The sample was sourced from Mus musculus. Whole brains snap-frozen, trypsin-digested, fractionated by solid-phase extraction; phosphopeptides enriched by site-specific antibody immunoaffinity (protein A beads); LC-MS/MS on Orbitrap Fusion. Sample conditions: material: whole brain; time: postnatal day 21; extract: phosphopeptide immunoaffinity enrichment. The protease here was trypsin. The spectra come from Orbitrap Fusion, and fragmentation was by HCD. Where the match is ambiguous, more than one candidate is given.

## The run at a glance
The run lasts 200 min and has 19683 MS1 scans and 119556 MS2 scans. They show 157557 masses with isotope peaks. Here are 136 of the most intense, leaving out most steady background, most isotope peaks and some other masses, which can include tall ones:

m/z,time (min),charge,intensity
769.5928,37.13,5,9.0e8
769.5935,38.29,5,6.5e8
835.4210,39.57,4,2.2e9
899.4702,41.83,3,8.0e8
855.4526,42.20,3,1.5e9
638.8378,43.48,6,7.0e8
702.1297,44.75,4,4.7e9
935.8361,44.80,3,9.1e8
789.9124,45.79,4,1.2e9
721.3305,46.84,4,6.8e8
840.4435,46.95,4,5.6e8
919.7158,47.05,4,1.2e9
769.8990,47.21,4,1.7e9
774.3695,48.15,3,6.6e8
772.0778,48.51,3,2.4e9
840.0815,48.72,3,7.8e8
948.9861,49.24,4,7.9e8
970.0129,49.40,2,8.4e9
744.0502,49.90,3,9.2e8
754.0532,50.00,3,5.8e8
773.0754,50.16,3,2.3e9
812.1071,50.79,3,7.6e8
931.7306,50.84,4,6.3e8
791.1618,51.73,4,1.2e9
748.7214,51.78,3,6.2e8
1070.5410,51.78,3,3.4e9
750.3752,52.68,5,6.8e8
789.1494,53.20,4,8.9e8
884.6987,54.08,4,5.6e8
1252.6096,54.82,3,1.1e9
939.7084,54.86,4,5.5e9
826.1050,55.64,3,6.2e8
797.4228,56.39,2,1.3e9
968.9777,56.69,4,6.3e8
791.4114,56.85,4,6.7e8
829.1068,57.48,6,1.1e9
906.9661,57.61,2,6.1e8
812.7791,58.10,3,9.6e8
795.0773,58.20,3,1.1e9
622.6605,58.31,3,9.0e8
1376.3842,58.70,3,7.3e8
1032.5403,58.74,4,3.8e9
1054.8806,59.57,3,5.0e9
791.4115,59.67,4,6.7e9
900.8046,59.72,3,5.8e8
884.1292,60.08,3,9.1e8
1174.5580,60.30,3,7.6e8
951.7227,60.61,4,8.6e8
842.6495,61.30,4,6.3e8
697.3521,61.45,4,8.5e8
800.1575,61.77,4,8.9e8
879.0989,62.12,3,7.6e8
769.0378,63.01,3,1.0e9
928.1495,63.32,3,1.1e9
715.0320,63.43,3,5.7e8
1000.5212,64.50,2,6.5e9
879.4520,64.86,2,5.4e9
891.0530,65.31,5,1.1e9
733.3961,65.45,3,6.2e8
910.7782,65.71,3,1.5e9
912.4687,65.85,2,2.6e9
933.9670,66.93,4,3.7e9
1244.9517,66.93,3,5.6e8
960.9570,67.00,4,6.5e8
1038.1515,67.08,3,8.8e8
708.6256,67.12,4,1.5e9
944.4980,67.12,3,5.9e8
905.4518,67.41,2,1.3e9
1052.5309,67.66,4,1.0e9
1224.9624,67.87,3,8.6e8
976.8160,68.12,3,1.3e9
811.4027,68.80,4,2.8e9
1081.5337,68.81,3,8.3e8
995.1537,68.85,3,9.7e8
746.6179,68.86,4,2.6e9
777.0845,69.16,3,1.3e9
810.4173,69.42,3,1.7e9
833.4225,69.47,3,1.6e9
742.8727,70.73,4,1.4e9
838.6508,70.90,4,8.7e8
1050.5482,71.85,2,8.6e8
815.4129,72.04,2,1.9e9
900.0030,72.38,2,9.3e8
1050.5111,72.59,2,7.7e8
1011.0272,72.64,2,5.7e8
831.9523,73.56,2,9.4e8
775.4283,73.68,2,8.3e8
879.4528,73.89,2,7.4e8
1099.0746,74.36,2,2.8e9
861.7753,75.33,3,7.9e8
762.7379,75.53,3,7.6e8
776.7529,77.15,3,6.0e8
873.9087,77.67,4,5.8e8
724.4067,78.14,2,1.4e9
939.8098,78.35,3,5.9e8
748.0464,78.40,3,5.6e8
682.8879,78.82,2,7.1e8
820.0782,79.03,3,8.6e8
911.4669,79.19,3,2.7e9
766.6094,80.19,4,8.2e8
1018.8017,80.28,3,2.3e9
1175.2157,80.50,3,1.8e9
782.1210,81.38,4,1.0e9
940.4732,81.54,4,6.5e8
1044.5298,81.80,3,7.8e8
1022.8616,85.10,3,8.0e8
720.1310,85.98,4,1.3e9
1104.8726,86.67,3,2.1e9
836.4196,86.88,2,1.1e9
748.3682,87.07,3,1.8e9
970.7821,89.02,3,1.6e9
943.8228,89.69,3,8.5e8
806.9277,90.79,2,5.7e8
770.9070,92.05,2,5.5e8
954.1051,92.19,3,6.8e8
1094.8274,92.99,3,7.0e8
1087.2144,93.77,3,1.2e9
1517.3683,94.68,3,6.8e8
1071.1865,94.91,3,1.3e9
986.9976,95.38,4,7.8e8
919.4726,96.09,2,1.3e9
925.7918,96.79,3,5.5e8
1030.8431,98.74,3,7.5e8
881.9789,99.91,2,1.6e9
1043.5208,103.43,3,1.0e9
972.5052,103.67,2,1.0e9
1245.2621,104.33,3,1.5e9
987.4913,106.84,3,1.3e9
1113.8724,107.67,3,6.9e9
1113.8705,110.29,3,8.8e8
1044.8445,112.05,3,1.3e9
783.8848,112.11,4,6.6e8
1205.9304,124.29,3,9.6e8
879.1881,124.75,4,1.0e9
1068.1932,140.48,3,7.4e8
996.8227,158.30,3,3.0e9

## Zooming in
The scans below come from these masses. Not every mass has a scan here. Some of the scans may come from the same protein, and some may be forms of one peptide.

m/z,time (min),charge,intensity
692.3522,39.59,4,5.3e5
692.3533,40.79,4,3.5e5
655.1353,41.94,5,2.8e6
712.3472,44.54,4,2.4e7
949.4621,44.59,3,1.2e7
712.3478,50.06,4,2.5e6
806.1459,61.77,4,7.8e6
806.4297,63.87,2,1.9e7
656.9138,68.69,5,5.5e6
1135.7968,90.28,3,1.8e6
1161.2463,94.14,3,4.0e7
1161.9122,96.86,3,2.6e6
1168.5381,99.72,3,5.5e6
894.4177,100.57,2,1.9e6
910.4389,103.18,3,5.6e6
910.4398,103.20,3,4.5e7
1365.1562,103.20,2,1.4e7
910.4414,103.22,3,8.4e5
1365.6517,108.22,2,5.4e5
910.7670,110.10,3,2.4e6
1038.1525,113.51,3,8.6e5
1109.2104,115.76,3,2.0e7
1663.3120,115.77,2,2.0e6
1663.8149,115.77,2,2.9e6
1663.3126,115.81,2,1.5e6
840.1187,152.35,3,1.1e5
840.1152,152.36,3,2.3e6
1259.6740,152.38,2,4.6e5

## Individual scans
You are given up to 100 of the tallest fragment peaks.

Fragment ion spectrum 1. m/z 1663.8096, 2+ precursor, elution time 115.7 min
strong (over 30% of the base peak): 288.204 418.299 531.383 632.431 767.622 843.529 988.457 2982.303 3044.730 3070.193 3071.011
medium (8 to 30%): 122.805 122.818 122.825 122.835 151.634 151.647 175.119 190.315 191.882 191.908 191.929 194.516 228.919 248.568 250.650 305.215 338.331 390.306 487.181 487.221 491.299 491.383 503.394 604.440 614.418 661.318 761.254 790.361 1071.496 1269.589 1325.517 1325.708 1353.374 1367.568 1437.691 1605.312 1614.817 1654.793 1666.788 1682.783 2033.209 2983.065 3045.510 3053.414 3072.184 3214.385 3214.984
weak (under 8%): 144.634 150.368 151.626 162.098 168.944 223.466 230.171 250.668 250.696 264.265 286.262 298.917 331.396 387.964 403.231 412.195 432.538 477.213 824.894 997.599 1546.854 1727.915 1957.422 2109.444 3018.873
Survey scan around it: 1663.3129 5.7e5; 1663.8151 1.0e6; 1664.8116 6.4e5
Rank 1: [TMTpro]-LLTPNPGYGTQVGTSPAPTT[Phospho]PTEEEDLR via the M+1 peak
Certainty: 95%
Also possible: none
Peak assignments: 175.119: y1; 288.204: y2; 305.215: tag ion; 390.306: a1; 403.231: y3; 418.299: b1; 503.394: a2; 531.383: b2; 604.440: a3; 614.418: b3-H2O; 632.431: b3; 661.318: y5; 790.361: y6; 843.529: b5; 988.457: y8; 997.599: b7; 1071.496: y9-H3PO4; 1269.589: y11-H3PO4; 1367.568: y11; 1437.691: y13-H3PO4; 1654.793: p-NH3(2+); 1682.783: y16-H3PO4

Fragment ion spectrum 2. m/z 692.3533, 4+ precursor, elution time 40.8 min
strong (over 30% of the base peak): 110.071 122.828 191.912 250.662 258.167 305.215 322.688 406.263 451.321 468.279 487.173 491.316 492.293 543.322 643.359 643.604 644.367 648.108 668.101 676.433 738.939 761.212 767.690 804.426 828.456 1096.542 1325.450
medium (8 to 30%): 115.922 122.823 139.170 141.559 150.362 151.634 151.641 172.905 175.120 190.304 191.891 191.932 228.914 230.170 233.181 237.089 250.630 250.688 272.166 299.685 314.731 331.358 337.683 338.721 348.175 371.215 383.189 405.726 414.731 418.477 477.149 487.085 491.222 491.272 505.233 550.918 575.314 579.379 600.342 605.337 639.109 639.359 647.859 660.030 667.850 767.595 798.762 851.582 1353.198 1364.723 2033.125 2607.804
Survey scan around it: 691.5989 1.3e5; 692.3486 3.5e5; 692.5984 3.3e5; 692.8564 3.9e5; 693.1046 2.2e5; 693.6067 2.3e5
Rank 1: [TMTpro]-THTPSPTS[Phospho]PK[TMTpro]SNS[Phospho]PQK[TMTpro]
Certainty: 50%
Also possible: [TMTpro]-THTPSPTSPK[TMTpro]S[Phospho]NS[Phospho]PQK[TMTpro] (15%); [TMTpro]-THTPSPTS[Phospho]PK[TMTpro]S[Phospho]NSPQK[TMTpro] (10%); [TMTpro]-THTPSPT[Phospho]S[Phospho]PK[TMTpro]SNSPQK[TMTpro] (5%); anything else (20%)
Positional isomers that this scan does not fully resolve.
Peak assignments (best match): 110.071: imm(H); 272.166: b2(2+); 305.215: tag ion; 322.688: b3(2+); 338.721: y3(2+); 371.215: b4(2+); 405.726: b5-H2O(2+); 406.263: b1; 414.731: b5(2+); 451.321: y1; 543.322: b2; 579.379: y2; 644.367: b3; 676.433: y3; 828.456: b5

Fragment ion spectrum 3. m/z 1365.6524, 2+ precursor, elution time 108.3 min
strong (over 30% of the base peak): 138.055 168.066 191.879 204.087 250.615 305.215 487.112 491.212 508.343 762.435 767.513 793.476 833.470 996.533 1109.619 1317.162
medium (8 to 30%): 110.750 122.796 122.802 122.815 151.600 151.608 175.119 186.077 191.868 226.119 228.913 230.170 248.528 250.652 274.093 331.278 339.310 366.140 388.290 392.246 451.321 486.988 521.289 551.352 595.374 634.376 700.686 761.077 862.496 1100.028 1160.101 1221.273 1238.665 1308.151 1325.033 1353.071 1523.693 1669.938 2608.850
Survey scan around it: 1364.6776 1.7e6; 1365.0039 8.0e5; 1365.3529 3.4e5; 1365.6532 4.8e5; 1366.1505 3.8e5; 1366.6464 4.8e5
Rank 1: [TMTpro]-SELQAYIEQC[Carbamidomethyl]QDS[Phospho]PTSGK[TMTpro] via the M+1 peak
Certainty: 55%
Also possible: [TMTpro]-SELQAYIEQC[Carbamidomethyl]Q[Deamidated]DS[Phospho]PTSGK[TMTpro] (30%); [TMTpro]-SELQAYIEQ[Deamidated]C[Carbamidomethyl]QDS[Phospho]PTSGK[TMTpro] (15%)
The extra dalton could be deamidation or an isotope peak.
Peak assignments (best match): 305.215: tag ion; 392.246: b1; 451.321: y1; 508.343: y2; 521.289: b2; 595.374: y3; 634.376: b3; 762.435: b4; 793.476: y5; 833.470: b5; 862.496: y6-H3PO4; 996.533: b6; 1109.619: b7; 1238.665: b8

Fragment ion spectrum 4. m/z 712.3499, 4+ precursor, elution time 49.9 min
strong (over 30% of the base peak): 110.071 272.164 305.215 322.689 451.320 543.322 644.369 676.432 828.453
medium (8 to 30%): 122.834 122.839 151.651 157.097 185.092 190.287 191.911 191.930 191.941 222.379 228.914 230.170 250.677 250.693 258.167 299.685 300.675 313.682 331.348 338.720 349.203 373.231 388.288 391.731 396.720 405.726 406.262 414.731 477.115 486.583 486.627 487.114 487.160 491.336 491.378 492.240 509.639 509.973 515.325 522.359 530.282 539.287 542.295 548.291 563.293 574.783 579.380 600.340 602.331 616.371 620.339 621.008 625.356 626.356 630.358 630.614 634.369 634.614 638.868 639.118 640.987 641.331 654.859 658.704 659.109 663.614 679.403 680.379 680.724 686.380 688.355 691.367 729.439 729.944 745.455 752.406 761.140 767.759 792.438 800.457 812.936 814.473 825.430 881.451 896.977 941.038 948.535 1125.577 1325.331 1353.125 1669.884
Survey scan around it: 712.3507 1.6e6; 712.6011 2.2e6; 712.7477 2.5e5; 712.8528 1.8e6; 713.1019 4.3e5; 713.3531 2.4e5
Rank 1: [TMTpro]-THTPSPTS[Phospho]PK[TMTpro]S[Phospho]NS[Phospho]PQK[TMTpro]
Certainty: 65%
Also possible: [TMTpro]-THTPSPT[Phospho]SPK[TMTpro]S[Phospho]NS[Phospho]PQK[TMTpro] (10%); anything else (25%)
Positional isomers that this scan does not fully resolve.
Peak assignments (best match): 110.071: imm(H); 272.164: b2(2+); 305.215: tag ion; 313.682: b3-H2O(2+); 322.689: b3(2+); 338.720: y3(2+); 373.231: y4-H3PO4(2+); 405.726: b5-H2O(2+); 406.262: b1; 414.731: b5(2+); 451.320: y1; 515.325: a2; 543.322: b2; 548.291: b8-H3PO4(2+); 579.380: y2; 616.371: a3; 626.356: b3-H2O; 644.369: b3; 676.432: y3; 745.455: y4-H3PO4; 800.457: a5; 828.453: b5

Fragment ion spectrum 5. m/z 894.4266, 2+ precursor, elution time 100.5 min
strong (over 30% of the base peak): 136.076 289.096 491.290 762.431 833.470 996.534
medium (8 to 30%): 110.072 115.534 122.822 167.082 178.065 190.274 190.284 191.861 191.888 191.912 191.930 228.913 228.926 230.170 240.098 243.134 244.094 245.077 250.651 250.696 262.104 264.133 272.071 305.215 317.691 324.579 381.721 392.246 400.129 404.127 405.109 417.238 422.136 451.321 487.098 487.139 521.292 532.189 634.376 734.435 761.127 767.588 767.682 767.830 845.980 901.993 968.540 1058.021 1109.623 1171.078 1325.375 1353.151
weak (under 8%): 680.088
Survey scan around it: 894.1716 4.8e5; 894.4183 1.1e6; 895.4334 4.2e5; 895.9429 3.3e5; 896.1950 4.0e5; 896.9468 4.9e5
Rank 1: [TMTpro]-SELQAYIEQC[Carbamidomethyl]QD
Certainty: 99%
Also possible: none
Peak assignments: 136.076: imm(Y); 243.134: EL internal; 244.094: y2-H2O; 245.077: y2-NH3; 262.104: y2; 289.096: QC[Carbamidomethyl] internal; 305.215: tag ion; 392.246: b1; 404.127: y3-H2O; 405.109: y3-NH3; 422.136: y3; 521.292: b2; 532.189: y4-H2O; 634.376: b3; 734.435: a4; 762.431: b4; 833.470: b5; 968.540: a6; 996.534: b6; 1109.623: b7

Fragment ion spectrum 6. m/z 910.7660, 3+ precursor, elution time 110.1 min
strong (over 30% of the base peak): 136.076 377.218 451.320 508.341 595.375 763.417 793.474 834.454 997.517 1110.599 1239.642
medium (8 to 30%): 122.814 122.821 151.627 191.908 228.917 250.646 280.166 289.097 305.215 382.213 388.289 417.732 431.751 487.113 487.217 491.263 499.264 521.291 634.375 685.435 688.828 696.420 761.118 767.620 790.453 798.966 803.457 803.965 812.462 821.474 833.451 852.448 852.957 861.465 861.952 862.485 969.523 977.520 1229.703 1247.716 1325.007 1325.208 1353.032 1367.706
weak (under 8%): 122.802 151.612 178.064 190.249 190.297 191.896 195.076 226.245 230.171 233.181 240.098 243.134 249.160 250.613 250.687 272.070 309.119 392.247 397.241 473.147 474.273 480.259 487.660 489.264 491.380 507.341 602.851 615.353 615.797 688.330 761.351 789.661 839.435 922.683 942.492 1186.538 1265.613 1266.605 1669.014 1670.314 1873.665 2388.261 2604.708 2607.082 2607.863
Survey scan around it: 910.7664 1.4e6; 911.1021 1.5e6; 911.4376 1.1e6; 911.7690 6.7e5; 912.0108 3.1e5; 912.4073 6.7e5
Against scan 5, this peptide measures about 942.44 Da heavier. The peaks in common include scan 5's b1, b2 and b3.
Rank 1: [TMTpro]-SELQ[Deamidated]AY[Phospho]IEQC[Carbamidomethyl]QDSPTSGK[TMTpro]
Certainty: 90%
Also possible: none
Peak assignments: 136.076: imm(Y); 305.215: tag ion; 392.247: b1; 397.241: y5(2+); 431.751: y6-H2O(2+); 451.320: y1; 489.264: y7-H2O(2+); 508.341: y2; 521.291: b2; 595.375: y3; 634.375: b3; 696.420: y4; 763.417: b4; 793.474: y5; 834.454: b5; 977.520: y7-H2O; 1265.613: y9-H2O; 1266.605: y9-NH3

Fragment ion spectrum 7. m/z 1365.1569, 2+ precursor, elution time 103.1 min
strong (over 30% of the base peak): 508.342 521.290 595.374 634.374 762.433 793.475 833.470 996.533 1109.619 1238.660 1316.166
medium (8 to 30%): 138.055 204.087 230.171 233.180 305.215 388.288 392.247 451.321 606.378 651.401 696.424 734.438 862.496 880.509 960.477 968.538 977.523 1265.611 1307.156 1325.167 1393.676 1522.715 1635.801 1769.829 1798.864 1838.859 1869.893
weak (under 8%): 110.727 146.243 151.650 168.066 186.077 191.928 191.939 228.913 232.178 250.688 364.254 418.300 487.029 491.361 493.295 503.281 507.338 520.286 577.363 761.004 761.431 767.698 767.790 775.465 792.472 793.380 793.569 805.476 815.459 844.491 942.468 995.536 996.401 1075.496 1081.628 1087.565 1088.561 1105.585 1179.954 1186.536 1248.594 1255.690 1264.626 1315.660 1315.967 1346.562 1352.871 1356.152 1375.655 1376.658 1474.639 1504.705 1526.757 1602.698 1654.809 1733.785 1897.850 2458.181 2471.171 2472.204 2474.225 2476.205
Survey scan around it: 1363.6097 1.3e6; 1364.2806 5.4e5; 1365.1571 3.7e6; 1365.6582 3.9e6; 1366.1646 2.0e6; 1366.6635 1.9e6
Against scan 6, this peptide measures about 0.98 Da lighter. The peaks in common include scan 6's b1, b2, b3, y1, y2, y3, y4 and y5. Moved by the same mass: that scan's b4 to 762.433, b5 to 833.470.
Rank 1: [TMTpro]-SELQAYIEQC[Carbamidomethyl]QDS[Phospho]PTSGK[TMTpro]
Certainty: 99%
Also possible: none
Peak assignments: 305.215: tag ion; 364.254: a1; 392.247: b1; 451.321: y1; 493.295: a2; 503.281: b2-H2O; 508.342: y2; 521.290: b2; 577.363: y3-H2O; 595.374: y3; 606.378: a3; 634.374: b3; 696.424: y4; 734.438: a4; 762.433: b4; 775.465: y5-H2O; 793.475: y5; 805.476: a5; 815.459: b5-H2O; 833.470: b5; 862.496: y6-H3PO4; 942.468: y6-H2O; 960.477: y6; 968.538: a6; 977.523: y7-H3PO4; 996.533: b6; 1075.496: y7; 1081.628: a7; 1105.585: y8-H3PO4; 1109.619: b7; 1186.536: y8-NH3; 1238.660: b8; 1265.611: y9-H3PO4; 1316.166: p-H3PO4(2+); 1346.562: y9-NH3; 1356.152: p-H2O(2+); 1393.676: y10-H3PO4; 1522.715: y11-H3PO4; 1526.757: b10; 1635.801: y12-H3PO4; 1654.809: b11; 1733.785: y12; 1769.829: b12; 1798.864: y13-H3PO4; 1838.859: b13-H3PO4; 1869.893: y14-H3PO4

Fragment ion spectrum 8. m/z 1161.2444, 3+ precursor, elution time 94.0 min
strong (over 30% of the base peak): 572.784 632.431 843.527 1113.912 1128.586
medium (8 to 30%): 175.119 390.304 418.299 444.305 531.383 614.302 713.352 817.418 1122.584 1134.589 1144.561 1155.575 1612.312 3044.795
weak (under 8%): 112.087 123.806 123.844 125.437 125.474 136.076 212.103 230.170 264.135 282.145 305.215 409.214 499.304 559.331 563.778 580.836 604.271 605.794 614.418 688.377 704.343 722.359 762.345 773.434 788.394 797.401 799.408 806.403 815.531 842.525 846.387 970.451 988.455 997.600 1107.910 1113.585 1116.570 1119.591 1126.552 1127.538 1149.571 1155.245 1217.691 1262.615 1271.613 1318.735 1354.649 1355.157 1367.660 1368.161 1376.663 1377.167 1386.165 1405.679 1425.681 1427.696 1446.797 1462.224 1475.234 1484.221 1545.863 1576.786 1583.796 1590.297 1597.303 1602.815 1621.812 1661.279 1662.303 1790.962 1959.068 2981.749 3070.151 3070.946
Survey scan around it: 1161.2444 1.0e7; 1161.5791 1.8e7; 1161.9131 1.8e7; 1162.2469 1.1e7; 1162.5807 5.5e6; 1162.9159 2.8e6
Rank 1: [TMTpro]-LLTPNPGYGTQVGTSPAPTT[Phospho]PTEEEDLRR
Certainty: 98%
Also possible: none
Peak assignments: 112.087: imm(R-NH3); 136.076: imm(Y); 175.119: y1; 212.103: PN internal; 305.215: tag ion; 390.304: a1; 409.214: y6(2+); 418.299: b1; 444.305: y3; 531.383: b2; 559.331: y4; 563.778: y9-H2O(2+); 572.784: y9(2+); 604.271: PGYGTQ internal; 614.302: y10-H3PO4(2+); 614.418: b3-H2O; 632.431: b3; 688.377: y5; 713.352: y12-H3PO4(2+); 762.345: y12(2+); 797.401: y14-H3PO4(2+); 799.408: y6-H2O; 815.531: a5; 817.418: y6; 843.527: b5; 846.387: y14(2+); 997.600: b7; 1126.552: y9-H2O; 1127.538: y9-NH3; 1128.586: p-H3PO4(3+); 1144.561: y9; 1155.245: p-H2O(3+); 1155.575: p-NH3(3+); 1217.691: b9; 1318.735: b10; 1376.663: y26-H3PO4(2+); 1377.167: y26-H3PO4(2+) M+1; 1446.797: b11; 1545.863: b12; 1790.962: b15; 1959.068: b17

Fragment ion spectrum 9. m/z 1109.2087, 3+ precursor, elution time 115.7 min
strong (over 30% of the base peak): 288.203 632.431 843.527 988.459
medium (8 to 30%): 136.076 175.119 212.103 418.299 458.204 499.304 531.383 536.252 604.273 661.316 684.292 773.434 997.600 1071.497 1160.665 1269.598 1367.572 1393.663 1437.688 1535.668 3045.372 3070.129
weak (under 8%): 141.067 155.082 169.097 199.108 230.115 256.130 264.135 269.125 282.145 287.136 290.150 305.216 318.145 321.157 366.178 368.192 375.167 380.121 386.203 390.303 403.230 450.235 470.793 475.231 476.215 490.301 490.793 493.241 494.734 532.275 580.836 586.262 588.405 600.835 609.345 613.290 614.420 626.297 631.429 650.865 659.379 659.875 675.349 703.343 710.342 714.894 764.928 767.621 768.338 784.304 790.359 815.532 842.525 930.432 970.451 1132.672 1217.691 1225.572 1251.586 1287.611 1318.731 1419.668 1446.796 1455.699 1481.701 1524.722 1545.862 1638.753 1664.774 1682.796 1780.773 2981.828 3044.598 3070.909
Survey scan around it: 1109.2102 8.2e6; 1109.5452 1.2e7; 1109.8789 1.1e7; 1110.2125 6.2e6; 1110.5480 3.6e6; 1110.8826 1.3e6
Relative to scan 8, the neutral mass is about 156.11 Da lighter. Shared peaks include that scan's b3, b5, b7, b9, b10, b11, b12 and y1. Shifted by that mass: that scan's y3 to 288.203 (y2 here), y4 to 403.230 (y3 here), y5 to 532.275 (y4 here), y6 to 661.316 (y5 here), y9 to 988.459 (y8 here).
Rank 1: [TMTpro]-LLTPNPGYGTQVGTSPAPTT[Phospho]PTEEEDLR
Certainty: 99%
Also possible: none
Peak assignments: 136.076: imm(Y); 155.082: PG internal; 169.097: PA internal; 175.119: y1; 199.108: TP internal; 212.103: PN internal; 230.115: TQ internal; 256.130: SPA internal; 269.125: NPG internal; 287.136: GTQ internal; 288.203: y2; 305.216: tag ion; 318.145: PGY internal; 366.178: PNPG internal; 375.167: PGYG internal; 380.121: PTT[Phospho] internal; 386.203: y3-NH3; 390.303: a1; 403.230: y3; 418.299: b1; 476.215: PGYGT internal; 494.734: y8(2+); 531.383: b2; 532.275: y4; 536.252: y9-H3PO4(2+); 586.262: PNPGYG internal; 604.273: PGYGTQ internal; 614.420: b3-H2O; 632.431: b3; 661.316: y5; 684.292: y11(2+); 768.338: y13(2+); 790.359: y6; 815.532: a5; 843.527: b5; 970.451: y8-H2O; 988.459: y8; 997.600: b7; 1071.497: y9-H3PO4; 1132.672: a8; 1160.665: b8; 1217.691: b9; 1269.598: y11-H3PO4; 1318.731: b10; 1367.572: y11; 1437.688: y13-H3PO4; 1446.796: b11; 1524.722: y14-H3PO4; 1535.668: y13; 1545.862: b12; 1682.796: y16-H3PO4; 1780.773: y16

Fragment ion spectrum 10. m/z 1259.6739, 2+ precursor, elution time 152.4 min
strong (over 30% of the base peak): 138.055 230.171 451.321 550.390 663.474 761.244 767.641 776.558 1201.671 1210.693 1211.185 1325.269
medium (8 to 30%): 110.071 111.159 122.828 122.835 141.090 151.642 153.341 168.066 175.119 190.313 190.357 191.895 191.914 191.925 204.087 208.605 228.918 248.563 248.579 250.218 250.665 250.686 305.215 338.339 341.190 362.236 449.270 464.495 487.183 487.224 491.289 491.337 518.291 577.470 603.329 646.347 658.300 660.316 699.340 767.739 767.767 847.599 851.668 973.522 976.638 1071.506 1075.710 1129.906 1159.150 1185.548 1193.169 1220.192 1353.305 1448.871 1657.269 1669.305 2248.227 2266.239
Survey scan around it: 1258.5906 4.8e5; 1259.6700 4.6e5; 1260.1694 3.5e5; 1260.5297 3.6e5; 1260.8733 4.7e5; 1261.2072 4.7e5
Rank 1: [TMTpro]-GSS[Phospho]QLDVNEEVEALIVK[TMTpro]
Certainty: 98%
Also possible: none
Peak assignments: 305.215: tag ion; 362.236: b1; 449.270: b2; 451.321: y1; 518.291: b3-H3PO4; 550.390: y2; 646.347: b4-H3PO4; 663.474: y3; 776.558: y4; 847.599: y5; 973.522: b7-H3PO4; 976.638: y6; 1071.506: b7; 1075.710: y7; 1185.548: b8; 1210.693: p-H3PO4(2+); 1211.185: p-H3PO4(2+) M+1

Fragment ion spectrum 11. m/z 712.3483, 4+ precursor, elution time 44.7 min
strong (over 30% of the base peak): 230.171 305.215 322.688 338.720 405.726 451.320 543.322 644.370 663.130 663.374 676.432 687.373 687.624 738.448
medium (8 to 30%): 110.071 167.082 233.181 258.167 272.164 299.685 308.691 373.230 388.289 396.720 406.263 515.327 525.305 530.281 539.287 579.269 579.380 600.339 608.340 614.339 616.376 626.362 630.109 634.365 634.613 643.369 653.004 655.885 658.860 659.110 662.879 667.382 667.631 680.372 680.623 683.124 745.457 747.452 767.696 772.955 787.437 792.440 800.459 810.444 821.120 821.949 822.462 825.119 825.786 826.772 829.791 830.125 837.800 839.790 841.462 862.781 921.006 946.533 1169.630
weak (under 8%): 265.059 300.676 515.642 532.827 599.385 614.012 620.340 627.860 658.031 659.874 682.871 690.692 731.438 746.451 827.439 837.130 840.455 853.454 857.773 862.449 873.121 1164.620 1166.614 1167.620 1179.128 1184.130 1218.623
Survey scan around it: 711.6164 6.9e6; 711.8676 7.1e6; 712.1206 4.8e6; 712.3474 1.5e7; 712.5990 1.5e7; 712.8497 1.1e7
Rank 1: [TMTpro]-THTPS[Phospho]PTS[Phospho]PK[TMTpro]SNS[Phospho]PQK[TMTpro]
Certainty: 95%
Also possible: none
Peak assignments: 110.071: imm(H); 272.164: b2(2+); 305.215: tag ion; 322.688: b3(2+); 338.720: y3(2+); 373.230: y4-H3PO4(2+); 405.726: b5-H3PO4(2+); 406.263: b1; 451.320: y1; 515.327: a2; 543.322: b2; 579.380: y2; 616.376: a3; 626.362: b3-H2O; 644.370: b3; 676.432: y3; 731.438: PK[TMTpro]SN internal; 738.448: y8-H3PO4(2+); 745.457: y4-H3PO4; 787.437: y8(2+); 810.444: b5-H3PO4; 821.949: y9-H3PO4(2+); 946.533: y6-H3PO4

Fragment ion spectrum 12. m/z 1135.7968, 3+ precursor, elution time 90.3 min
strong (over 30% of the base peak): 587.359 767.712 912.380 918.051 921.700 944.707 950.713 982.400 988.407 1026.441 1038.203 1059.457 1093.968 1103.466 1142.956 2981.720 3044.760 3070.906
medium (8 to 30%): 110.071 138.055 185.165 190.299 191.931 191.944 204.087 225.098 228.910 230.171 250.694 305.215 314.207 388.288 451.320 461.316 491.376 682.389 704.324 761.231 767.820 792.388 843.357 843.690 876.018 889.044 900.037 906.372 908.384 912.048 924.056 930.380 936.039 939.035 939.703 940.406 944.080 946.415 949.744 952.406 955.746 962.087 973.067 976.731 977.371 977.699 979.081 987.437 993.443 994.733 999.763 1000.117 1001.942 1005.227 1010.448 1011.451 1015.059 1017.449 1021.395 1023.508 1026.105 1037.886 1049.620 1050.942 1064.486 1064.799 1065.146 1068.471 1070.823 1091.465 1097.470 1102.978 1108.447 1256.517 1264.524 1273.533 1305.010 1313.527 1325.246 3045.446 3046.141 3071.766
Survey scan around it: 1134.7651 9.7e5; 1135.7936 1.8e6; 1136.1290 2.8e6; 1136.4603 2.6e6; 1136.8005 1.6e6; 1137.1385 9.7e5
Rank 1: [TMTpro]-RGS[Phospho]GSAC[Carbamidomethyl]SLFC[Carbamidomethyl]C[Carbamidomethyl]C[Carbamidomethyl]GRDS[Phospho]PEDHSLLVN
Certainty: 45%
Also possible: [TMTpro]-RGSGS[Phospho]AC[Carbamidomethyl]SLFC[Carbamidomethyl]C[Carbamidomethyl]C[Carbamidomethyl]GRDS[Phospho]PEDHSLLVN (30%); [TMTpro]-RGSGSAC[Carbamidomethyl]S[Phospho]LFC[Carbamidomethyl]C[Carbamidomethyl]C[Carbamidomethyl]GRDS[Phospho]PEDHSLLVN (10%)
Positional isomers that this scan does not fully resolve.
Peak assignments (best match): 110.071: imm(H); 305.215: tag ion; 461.316: b1; 587.359: b3-H3PO4; 682.389: y6; 704.324: b10(2+); 1001.942: b15-H3PO4(2+); 1023.508: y9; 1050.942: b15(2+); 1059.457: b16-H3PO4(2+); 1108.447: b16(2+); 1142.956: b17-H3PO4(2+); 1313.527: b20-H3PO4(2+)

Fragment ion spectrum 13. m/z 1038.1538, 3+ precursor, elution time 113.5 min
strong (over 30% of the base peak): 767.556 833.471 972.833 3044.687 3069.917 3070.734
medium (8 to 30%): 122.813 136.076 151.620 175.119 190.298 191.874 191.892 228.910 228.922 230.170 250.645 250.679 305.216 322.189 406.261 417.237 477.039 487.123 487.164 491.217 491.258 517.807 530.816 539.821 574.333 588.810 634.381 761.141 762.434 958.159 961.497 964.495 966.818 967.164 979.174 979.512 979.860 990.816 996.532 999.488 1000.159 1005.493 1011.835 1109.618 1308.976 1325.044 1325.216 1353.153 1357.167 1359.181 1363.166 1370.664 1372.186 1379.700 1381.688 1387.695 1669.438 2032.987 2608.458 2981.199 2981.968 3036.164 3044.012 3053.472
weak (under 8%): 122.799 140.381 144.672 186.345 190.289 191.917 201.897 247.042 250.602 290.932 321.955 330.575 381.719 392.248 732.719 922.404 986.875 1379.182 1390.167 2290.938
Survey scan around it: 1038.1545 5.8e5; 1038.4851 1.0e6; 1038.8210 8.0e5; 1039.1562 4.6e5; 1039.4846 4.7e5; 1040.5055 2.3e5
Against scan 7, the neutral mass is about 383.14 Da heavier. Recurring here: scan 7's b1, b3, b4, b5, b6 and b7.
Rank 1: [TMTpro]-SELQAYIEQC[Carbamidomethyl]QDS[Phospho]PTS[Phospho]GK[TMTpro]FR
Certainty: 65%
Also possible: [TMTpro]-SELQAYIEQC[Carbamidomethyl]QDS[Phospho]PT[Phospho]SGK[TMTpro]FR (30%)
Positional isomers that this scan does not fully resolve.
Peak assignments (best match): 136.076: imm(Y); 175.119: y1; 305.216: tag ion; 322.189: y2; 392.248: b1; 406.261: y4(2+); 539.821: y7-H3PO4(2+); 588.810: y7(2+); 634.381: b3; 762.434: b4; 833.471: b5; 979.512: b6-NH3; 996.532: b6; 1005.493: p-H3PO4(3+); 1109.618: b7

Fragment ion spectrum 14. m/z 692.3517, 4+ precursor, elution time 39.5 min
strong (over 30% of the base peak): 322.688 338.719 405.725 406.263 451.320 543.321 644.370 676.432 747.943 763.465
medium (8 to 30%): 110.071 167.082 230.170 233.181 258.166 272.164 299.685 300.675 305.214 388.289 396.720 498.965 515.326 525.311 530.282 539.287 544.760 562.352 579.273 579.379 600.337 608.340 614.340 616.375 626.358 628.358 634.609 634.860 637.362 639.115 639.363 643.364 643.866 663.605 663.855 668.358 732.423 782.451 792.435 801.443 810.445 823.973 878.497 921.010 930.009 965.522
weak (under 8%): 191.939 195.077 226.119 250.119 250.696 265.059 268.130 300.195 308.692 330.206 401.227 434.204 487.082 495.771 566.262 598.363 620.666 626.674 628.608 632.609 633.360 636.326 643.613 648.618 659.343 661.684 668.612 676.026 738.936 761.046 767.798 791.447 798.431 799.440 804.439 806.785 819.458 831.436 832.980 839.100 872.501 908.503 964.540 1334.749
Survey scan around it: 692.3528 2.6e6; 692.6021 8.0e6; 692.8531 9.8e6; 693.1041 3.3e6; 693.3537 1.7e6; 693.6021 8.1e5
Relative to scan 11, the neutral mass is about 79.99 Da lighter. The peaks in common include that scan's b2, b2(2+), b3, b3(2+), y1, y2, y3 and y3(2+).
Rank 1: [TMTpro]-THTPS[Phospho]PTS[Phospho]PK[TMTpro]SNSPQK[TMTpro]
Certainty: 55%
Also possible: [TMTpro]-THTPS[Phospho]PT[Phospho]SPK[TMTpro]SNSPQK[TMTpro] (30%)
Positional isomers that this scan does not fully resolve.
Peak assignments (best match): 110.071: imm(H); 226.119: PQ internal; 265.059: PS[Phospho] internal; 272.164: b2(2+); 305.214: tag ion; 322.688: b3(2+); 330.206: y3-NH3(2+); 338.719: y3(2+); 405.725: b5-H3PO4(2+); 406.263: b1; 451.320: y1; 515.326: a2; 525.311: b2-H2O; 543.321: b2; 544.760: b7-H2O(2+); 562.352: y2-NH3; 579.379: y2; 616.375: a3; 626.358: b3-H2O; 644.370: b3; 676.432: y3; 738.936: y8-NH3(2+); 763.465: y4; 810.445: b5-H3PO4; 930.009: y11(2+); 964.540: y6

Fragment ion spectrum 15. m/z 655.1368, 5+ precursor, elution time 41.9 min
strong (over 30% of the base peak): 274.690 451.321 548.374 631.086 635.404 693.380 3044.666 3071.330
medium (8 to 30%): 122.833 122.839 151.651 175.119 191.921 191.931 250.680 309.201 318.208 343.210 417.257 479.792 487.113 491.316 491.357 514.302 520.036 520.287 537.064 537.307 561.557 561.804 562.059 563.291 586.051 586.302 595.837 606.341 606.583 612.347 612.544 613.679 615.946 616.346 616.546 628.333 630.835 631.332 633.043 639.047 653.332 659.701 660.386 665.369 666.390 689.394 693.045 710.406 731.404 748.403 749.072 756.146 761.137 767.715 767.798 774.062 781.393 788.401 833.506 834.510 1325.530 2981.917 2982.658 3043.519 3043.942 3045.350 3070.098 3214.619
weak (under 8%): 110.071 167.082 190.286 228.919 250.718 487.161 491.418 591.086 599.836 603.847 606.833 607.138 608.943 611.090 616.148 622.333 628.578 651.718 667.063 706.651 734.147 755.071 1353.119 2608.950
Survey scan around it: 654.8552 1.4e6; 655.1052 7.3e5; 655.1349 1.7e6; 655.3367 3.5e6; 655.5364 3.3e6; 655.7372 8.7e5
Rank 1: [TMTpro]-AQGQIRS[Phospho]PT[Phospho]K[TMTpro]THT[Phospho]PSPTSPK[TMTpro]
Certainty: 35%
Also possible: [TMTpro]-AQGQIRS[Phospho]PTK[TMTpro]THT[Phospho]PS[Phospho]PTSPK[TMTpro] (20%); [TMTpro]-AQGQIRS[Phospho]PT[Phospho]K[TMTpro]THTPS[Phospho]PTSPK[TMTpro] (20%); [TMTpro]-AQGQIRS[Phospho]PT[Phospho]K[TMTpro]T[Phospho]HTPSPTSPK[TMTpro] (5%); anything else (20%)
Positional isomers that this scan does not fully resolve.
Peak assignments (best match): 110.071: imm(H); 274.690: y2(2+); 309.201: y3-H2O(2+); 318.208: y3(2+); 417.257: y5(2+); 451.321: y1; 479.792: b6(2+); 514.302: b7-H3PO4(2+); 548.374: y2; 563.291: b7(2+); 635.404: y3; 653.332: b9-H3PO4(2+); 689.394: b4; 833.506: y5; 834.510: y5 M+1

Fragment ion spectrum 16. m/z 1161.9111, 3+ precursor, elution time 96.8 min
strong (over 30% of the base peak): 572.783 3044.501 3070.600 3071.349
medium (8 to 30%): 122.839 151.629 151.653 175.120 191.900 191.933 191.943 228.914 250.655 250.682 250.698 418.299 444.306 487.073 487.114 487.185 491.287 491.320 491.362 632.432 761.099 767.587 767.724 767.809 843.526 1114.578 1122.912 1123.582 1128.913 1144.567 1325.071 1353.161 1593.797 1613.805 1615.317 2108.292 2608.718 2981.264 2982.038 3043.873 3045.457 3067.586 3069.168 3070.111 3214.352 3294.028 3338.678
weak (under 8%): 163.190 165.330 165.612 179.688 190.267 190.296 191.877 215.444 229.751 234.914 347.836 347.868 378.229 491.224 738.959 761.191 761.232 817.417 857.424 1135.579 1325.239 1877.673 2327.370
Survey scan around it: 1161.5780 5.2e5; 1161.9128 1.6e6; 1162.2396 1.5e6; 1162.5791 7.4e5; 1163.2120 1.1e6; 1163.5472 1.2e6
Rank 1: [TMTpro]-LLTPNPGYGTQVGTSPAPTT[Phospho]PTEEEDLRR via the M+2 peak
Certainty: 60%
Also possible: [TMTpro]-LLTPNPGYGTQVGTS[Phospho]PAPTTPTEEEDLRR via the M+2 peak (10%); [TMTpro]-LLTPNPGY[Phospho]GTQVGTSPAPTTPTEEEDLRR via the M+2 peak (5%); [TMTpro]-LLTPNPGYGTQVGTSPAPT[Phospho]TPTEEEDLRR via the M+2 peak (5%); anything else (20%)
Positional isomers that this scan does not fully resolve.
Peak assignments (best match): 175.120: y1; 418.299: b1; 444.306: y3; 572.783: y9(2+); 632.432: b3; 817.417: y6; 843.526: b5; 1144.567: y9; 1593.797: y14-H3PO4

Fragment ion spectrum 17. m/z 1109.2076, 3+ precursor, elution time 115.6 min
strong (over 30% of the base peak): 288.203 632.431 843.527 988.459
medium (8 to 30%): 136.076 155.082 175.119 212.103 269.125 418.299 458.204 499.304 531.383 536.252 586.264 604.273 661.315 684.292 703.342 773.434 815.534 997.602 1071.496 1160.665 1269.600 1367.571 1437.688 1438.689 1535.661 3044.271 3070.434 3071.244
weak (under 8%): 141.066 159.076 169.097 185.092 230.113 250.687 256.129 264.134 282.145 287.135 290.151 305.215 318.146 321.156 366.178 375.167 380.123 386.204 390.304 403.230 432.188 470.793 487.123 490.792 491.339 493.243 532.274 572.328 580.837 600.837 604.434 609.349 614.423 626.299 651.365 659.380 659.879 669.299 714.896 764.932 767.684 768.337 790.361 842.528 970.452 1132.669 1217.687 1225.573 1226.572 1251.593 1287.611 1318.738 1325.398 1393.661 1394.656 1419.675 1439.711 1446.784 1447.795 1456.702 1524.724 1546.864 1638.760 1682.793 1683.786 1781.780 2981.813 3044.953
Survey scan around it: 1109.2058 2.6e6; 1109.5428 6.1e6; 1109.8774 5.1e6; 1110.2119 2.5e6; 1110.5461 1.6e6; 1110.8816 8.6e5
The same precursor as scan 9 and at about the same time. Shared peaks include scan 9's y4, y5, y6, y8, y11, y11(2+), y13 and y13(2+).
Rank 1: [TMTpro]-LLTPNPGYGTQVGTSPAPTT[Phospho]PTEEEDLR
Certainty: 99%
Also possible: none
Peak assignments: 136.076: imm(Y); 141.066: GT-H2O internal; 155.082: PG internal; 159.076: GT internal; 169.097: PA internal; 175.119: y1; 185.092: SP internal; 212.103: PN internal; 230.113: TQ internal; 256.129: SPA internal; 269.125: NPG internal; 287.135: GTQ internal; 288.203: y2; 305.215: tag ion; 318.146: PGY internal; 366.178: PNPG internal; 375.167: PGYG internal; 380.123: PTT[Phospho] internal; 386.204: y3-NH3; 390.304: a1; 403.230: y3; 418.299: b1; 432.188: NPGY internal; 531.383: b2; 532.274: y4; 536.252: y9-H3PO4(2+); 586.264: PNPGYG internal; 604.273: PGYGTQ internal; 604.434: a3; 614.423: b3-H2O; 632.431: b3; 661.315: y5; 684.292: y11(2+); 768.337: y13(2+); 790.361: y6; 815.534: a5; 843.527: b5; 970.452: y8-H2O; 988.459: y8; 997.602: b7; 1071.496: y9-H3PO4; 1132.669: a8; 1160.665: b8; 1217.687: b9; 1269.600: y11-H3PO4; 1318.738: b10; 1367.571: y11; 1437.688: y13-H3PO4; 1438.689: y13-H3PO4 M+1; 1446.784: b11; 1524.724: y14-H3PO4; 1535.661: y13; 1682.793: y16-H3PO4; 1683.786: y16-H3PO4 M+1

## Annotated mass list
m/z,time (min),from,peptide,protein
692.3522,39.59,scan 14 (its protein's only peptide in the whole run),[TMTpro]-THTPS[Phospho]PTS[Phospho]PK[TMTpro]SNSPQK[TMTpro] (site uncertain),Cap2 (rests on one peptide)
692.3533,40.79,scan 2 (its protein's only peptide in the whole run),[TMTpro]-THTPSPTS[Phospho]PK[TMTpro]SNS[Phospho]PQK[TMTpro] (site uncertain),Cap2 (rests on one peptide)
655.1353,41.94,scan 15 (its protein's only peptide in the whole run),[TMTpro]-AQGQIRS[Phospho]PT[Phospho]K[TMTpro]THT[Phospho]PSPTSPK[TMTpro] (only a guess),"Cap2, if the peptide is right (rests on one peptide)"
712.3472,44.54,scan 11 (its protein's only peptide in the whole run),[TMTpro]-THTPS[Phospho]PTS[Phospho]PK[TMTpro]SNS[Phospho]PQK[TMTpro],Cap2 (rests on one peptide)
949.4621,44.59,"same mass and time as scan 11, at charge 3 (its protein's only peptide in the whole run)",[TMTpro]-THTPS[Phospho]PTS[Phospho]PK[TMTpro]SNS[Phospho]PQK[TMTpro],Cap2 (rests on one peptide)
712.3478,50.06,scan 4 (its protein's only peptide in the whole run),[TMTpro]-THTPSPTS[Phospho]PK[TMTpro]S[Phospho]NS[Phospho]PQK[TMTpro] (uncertain),"Cap2, if the peptide is right (rests on one peptide)"
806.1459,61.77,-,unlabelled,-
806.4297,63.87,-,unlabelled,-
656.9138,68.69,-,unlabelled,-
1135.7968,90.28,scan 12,[TMTpro]-RGS[Phospho]GSAC[Carbamidomethyl]SLFC[Carbamidomethyl]C[Carbamidomethyl]C[Carbamidomethyl]GRDS[Phospho]PEDHSLLVN (site uncertain),Mcoln1
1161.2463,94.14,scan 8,[TMTpro]-LLTPNPGYGTQVGTSPAPTT[Phospho]PTEEEDLRR,Mcoln1
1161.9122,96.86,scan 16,[TMTpro]-LLTPNPGYGTQVGTSPAPTT[Phospho]PTEEEDLRR via the M+2 peak (site uncertain),Mcoln1
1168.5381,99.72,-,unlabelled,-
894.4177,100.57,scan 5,[TMTpro]-SELQAYIEQC[Carbamidomethyl]QD,Mcoln1
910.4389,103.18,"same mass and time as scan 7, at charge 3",[TMTpro]-SELQAYIEQC[Carbamidomethyl]QDS[Phospho]PTSGK[TMTpro],Mcoln1
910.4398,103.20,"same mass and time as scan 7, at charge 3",[TMTpro]-SELQAYIEQC[Carbamidomethyl]QDS[Phospho]PTSGK[TMTpro],Mcoln1
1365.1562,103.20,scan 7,[TMTpro]-SELQAYIEQC[Carbamidomethyl]QDS[Phospho]PTSGK[TMTpro],Mcoln1
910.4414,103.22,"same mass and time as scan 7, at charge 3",[TMTpro]-SELQAYIEQC[Carbamidomethyl]QDS[Phospho]PTSGK[TMTpro],Mcoln1
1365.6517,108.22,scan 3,[TMTpro]-SELQAYIEQC[Carbamidomethyl]QDS[Phospho]PTSGK[TMTpro] via the M+1 peak (uncertain),Mcoln1
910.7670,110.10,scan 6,[TMTpro]-SELQ[Deamidated]AY[Phospho]IEQC[Carbamidomethyl]QDSPTSGK[TMTpro],Mcoln1
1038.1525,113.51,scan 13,[TMTpro]-SELQAYIEQC[Carbamidomethyl]QDS[Phospho]PTS[Phospho]GK[TMTpro]FR (site uncertain),Mcoln1
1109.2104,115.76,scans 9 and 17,[TMTpro]-LLTPNPGYGTQVGTSPAPTT[Phospho]PTEEEDLR,Mcoln1
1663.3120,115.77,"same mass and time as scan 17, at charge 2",[TMTpro]-LLTPNPGYGTQVGTSPAPTT[Phospho]PTEEEDLR,Mcoln1
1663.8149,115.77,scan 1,[TMTpro]-LLTPNPGYGTQVGTSPAPTT[Phospho]PTEEEDLR via the M+1 peak,Mcoln1
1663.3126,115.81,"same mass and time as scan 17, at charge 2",[TMTpro]-LLTPNPGYGTQVGTSPAPTT[Phospho]PTEEEDLR,Mcoln1
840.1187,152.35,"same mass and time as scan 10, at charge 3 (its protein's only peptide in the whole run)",[TMTpro]-GSS[Phospho]QLDVNEEVEALIVK[TMTpro],Abcc1 (rests on one peptide)
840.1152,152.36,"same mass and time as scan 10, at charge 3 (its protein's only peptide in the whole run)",[TMTpro]-GSS[Phospho]QLDVNEEVEALIVK[TMTpro],Abcc1 (rests on one peptide)
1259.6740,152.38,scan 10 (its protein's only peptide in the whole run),[TMTpro]-GSS[Phospho]QLDVNEEVEALIVK[TMTpro],Abcc1 (rests on one peptide)

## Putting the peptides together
- Scans 1, 3, 5, 6, 7, 8, 9, 12, 13, 16 and 17: 6 peptides of Mucolipin-1 (Mcoln1, Q99J21). These scans cover residues 15-43 and 535-580 of its 580 residues.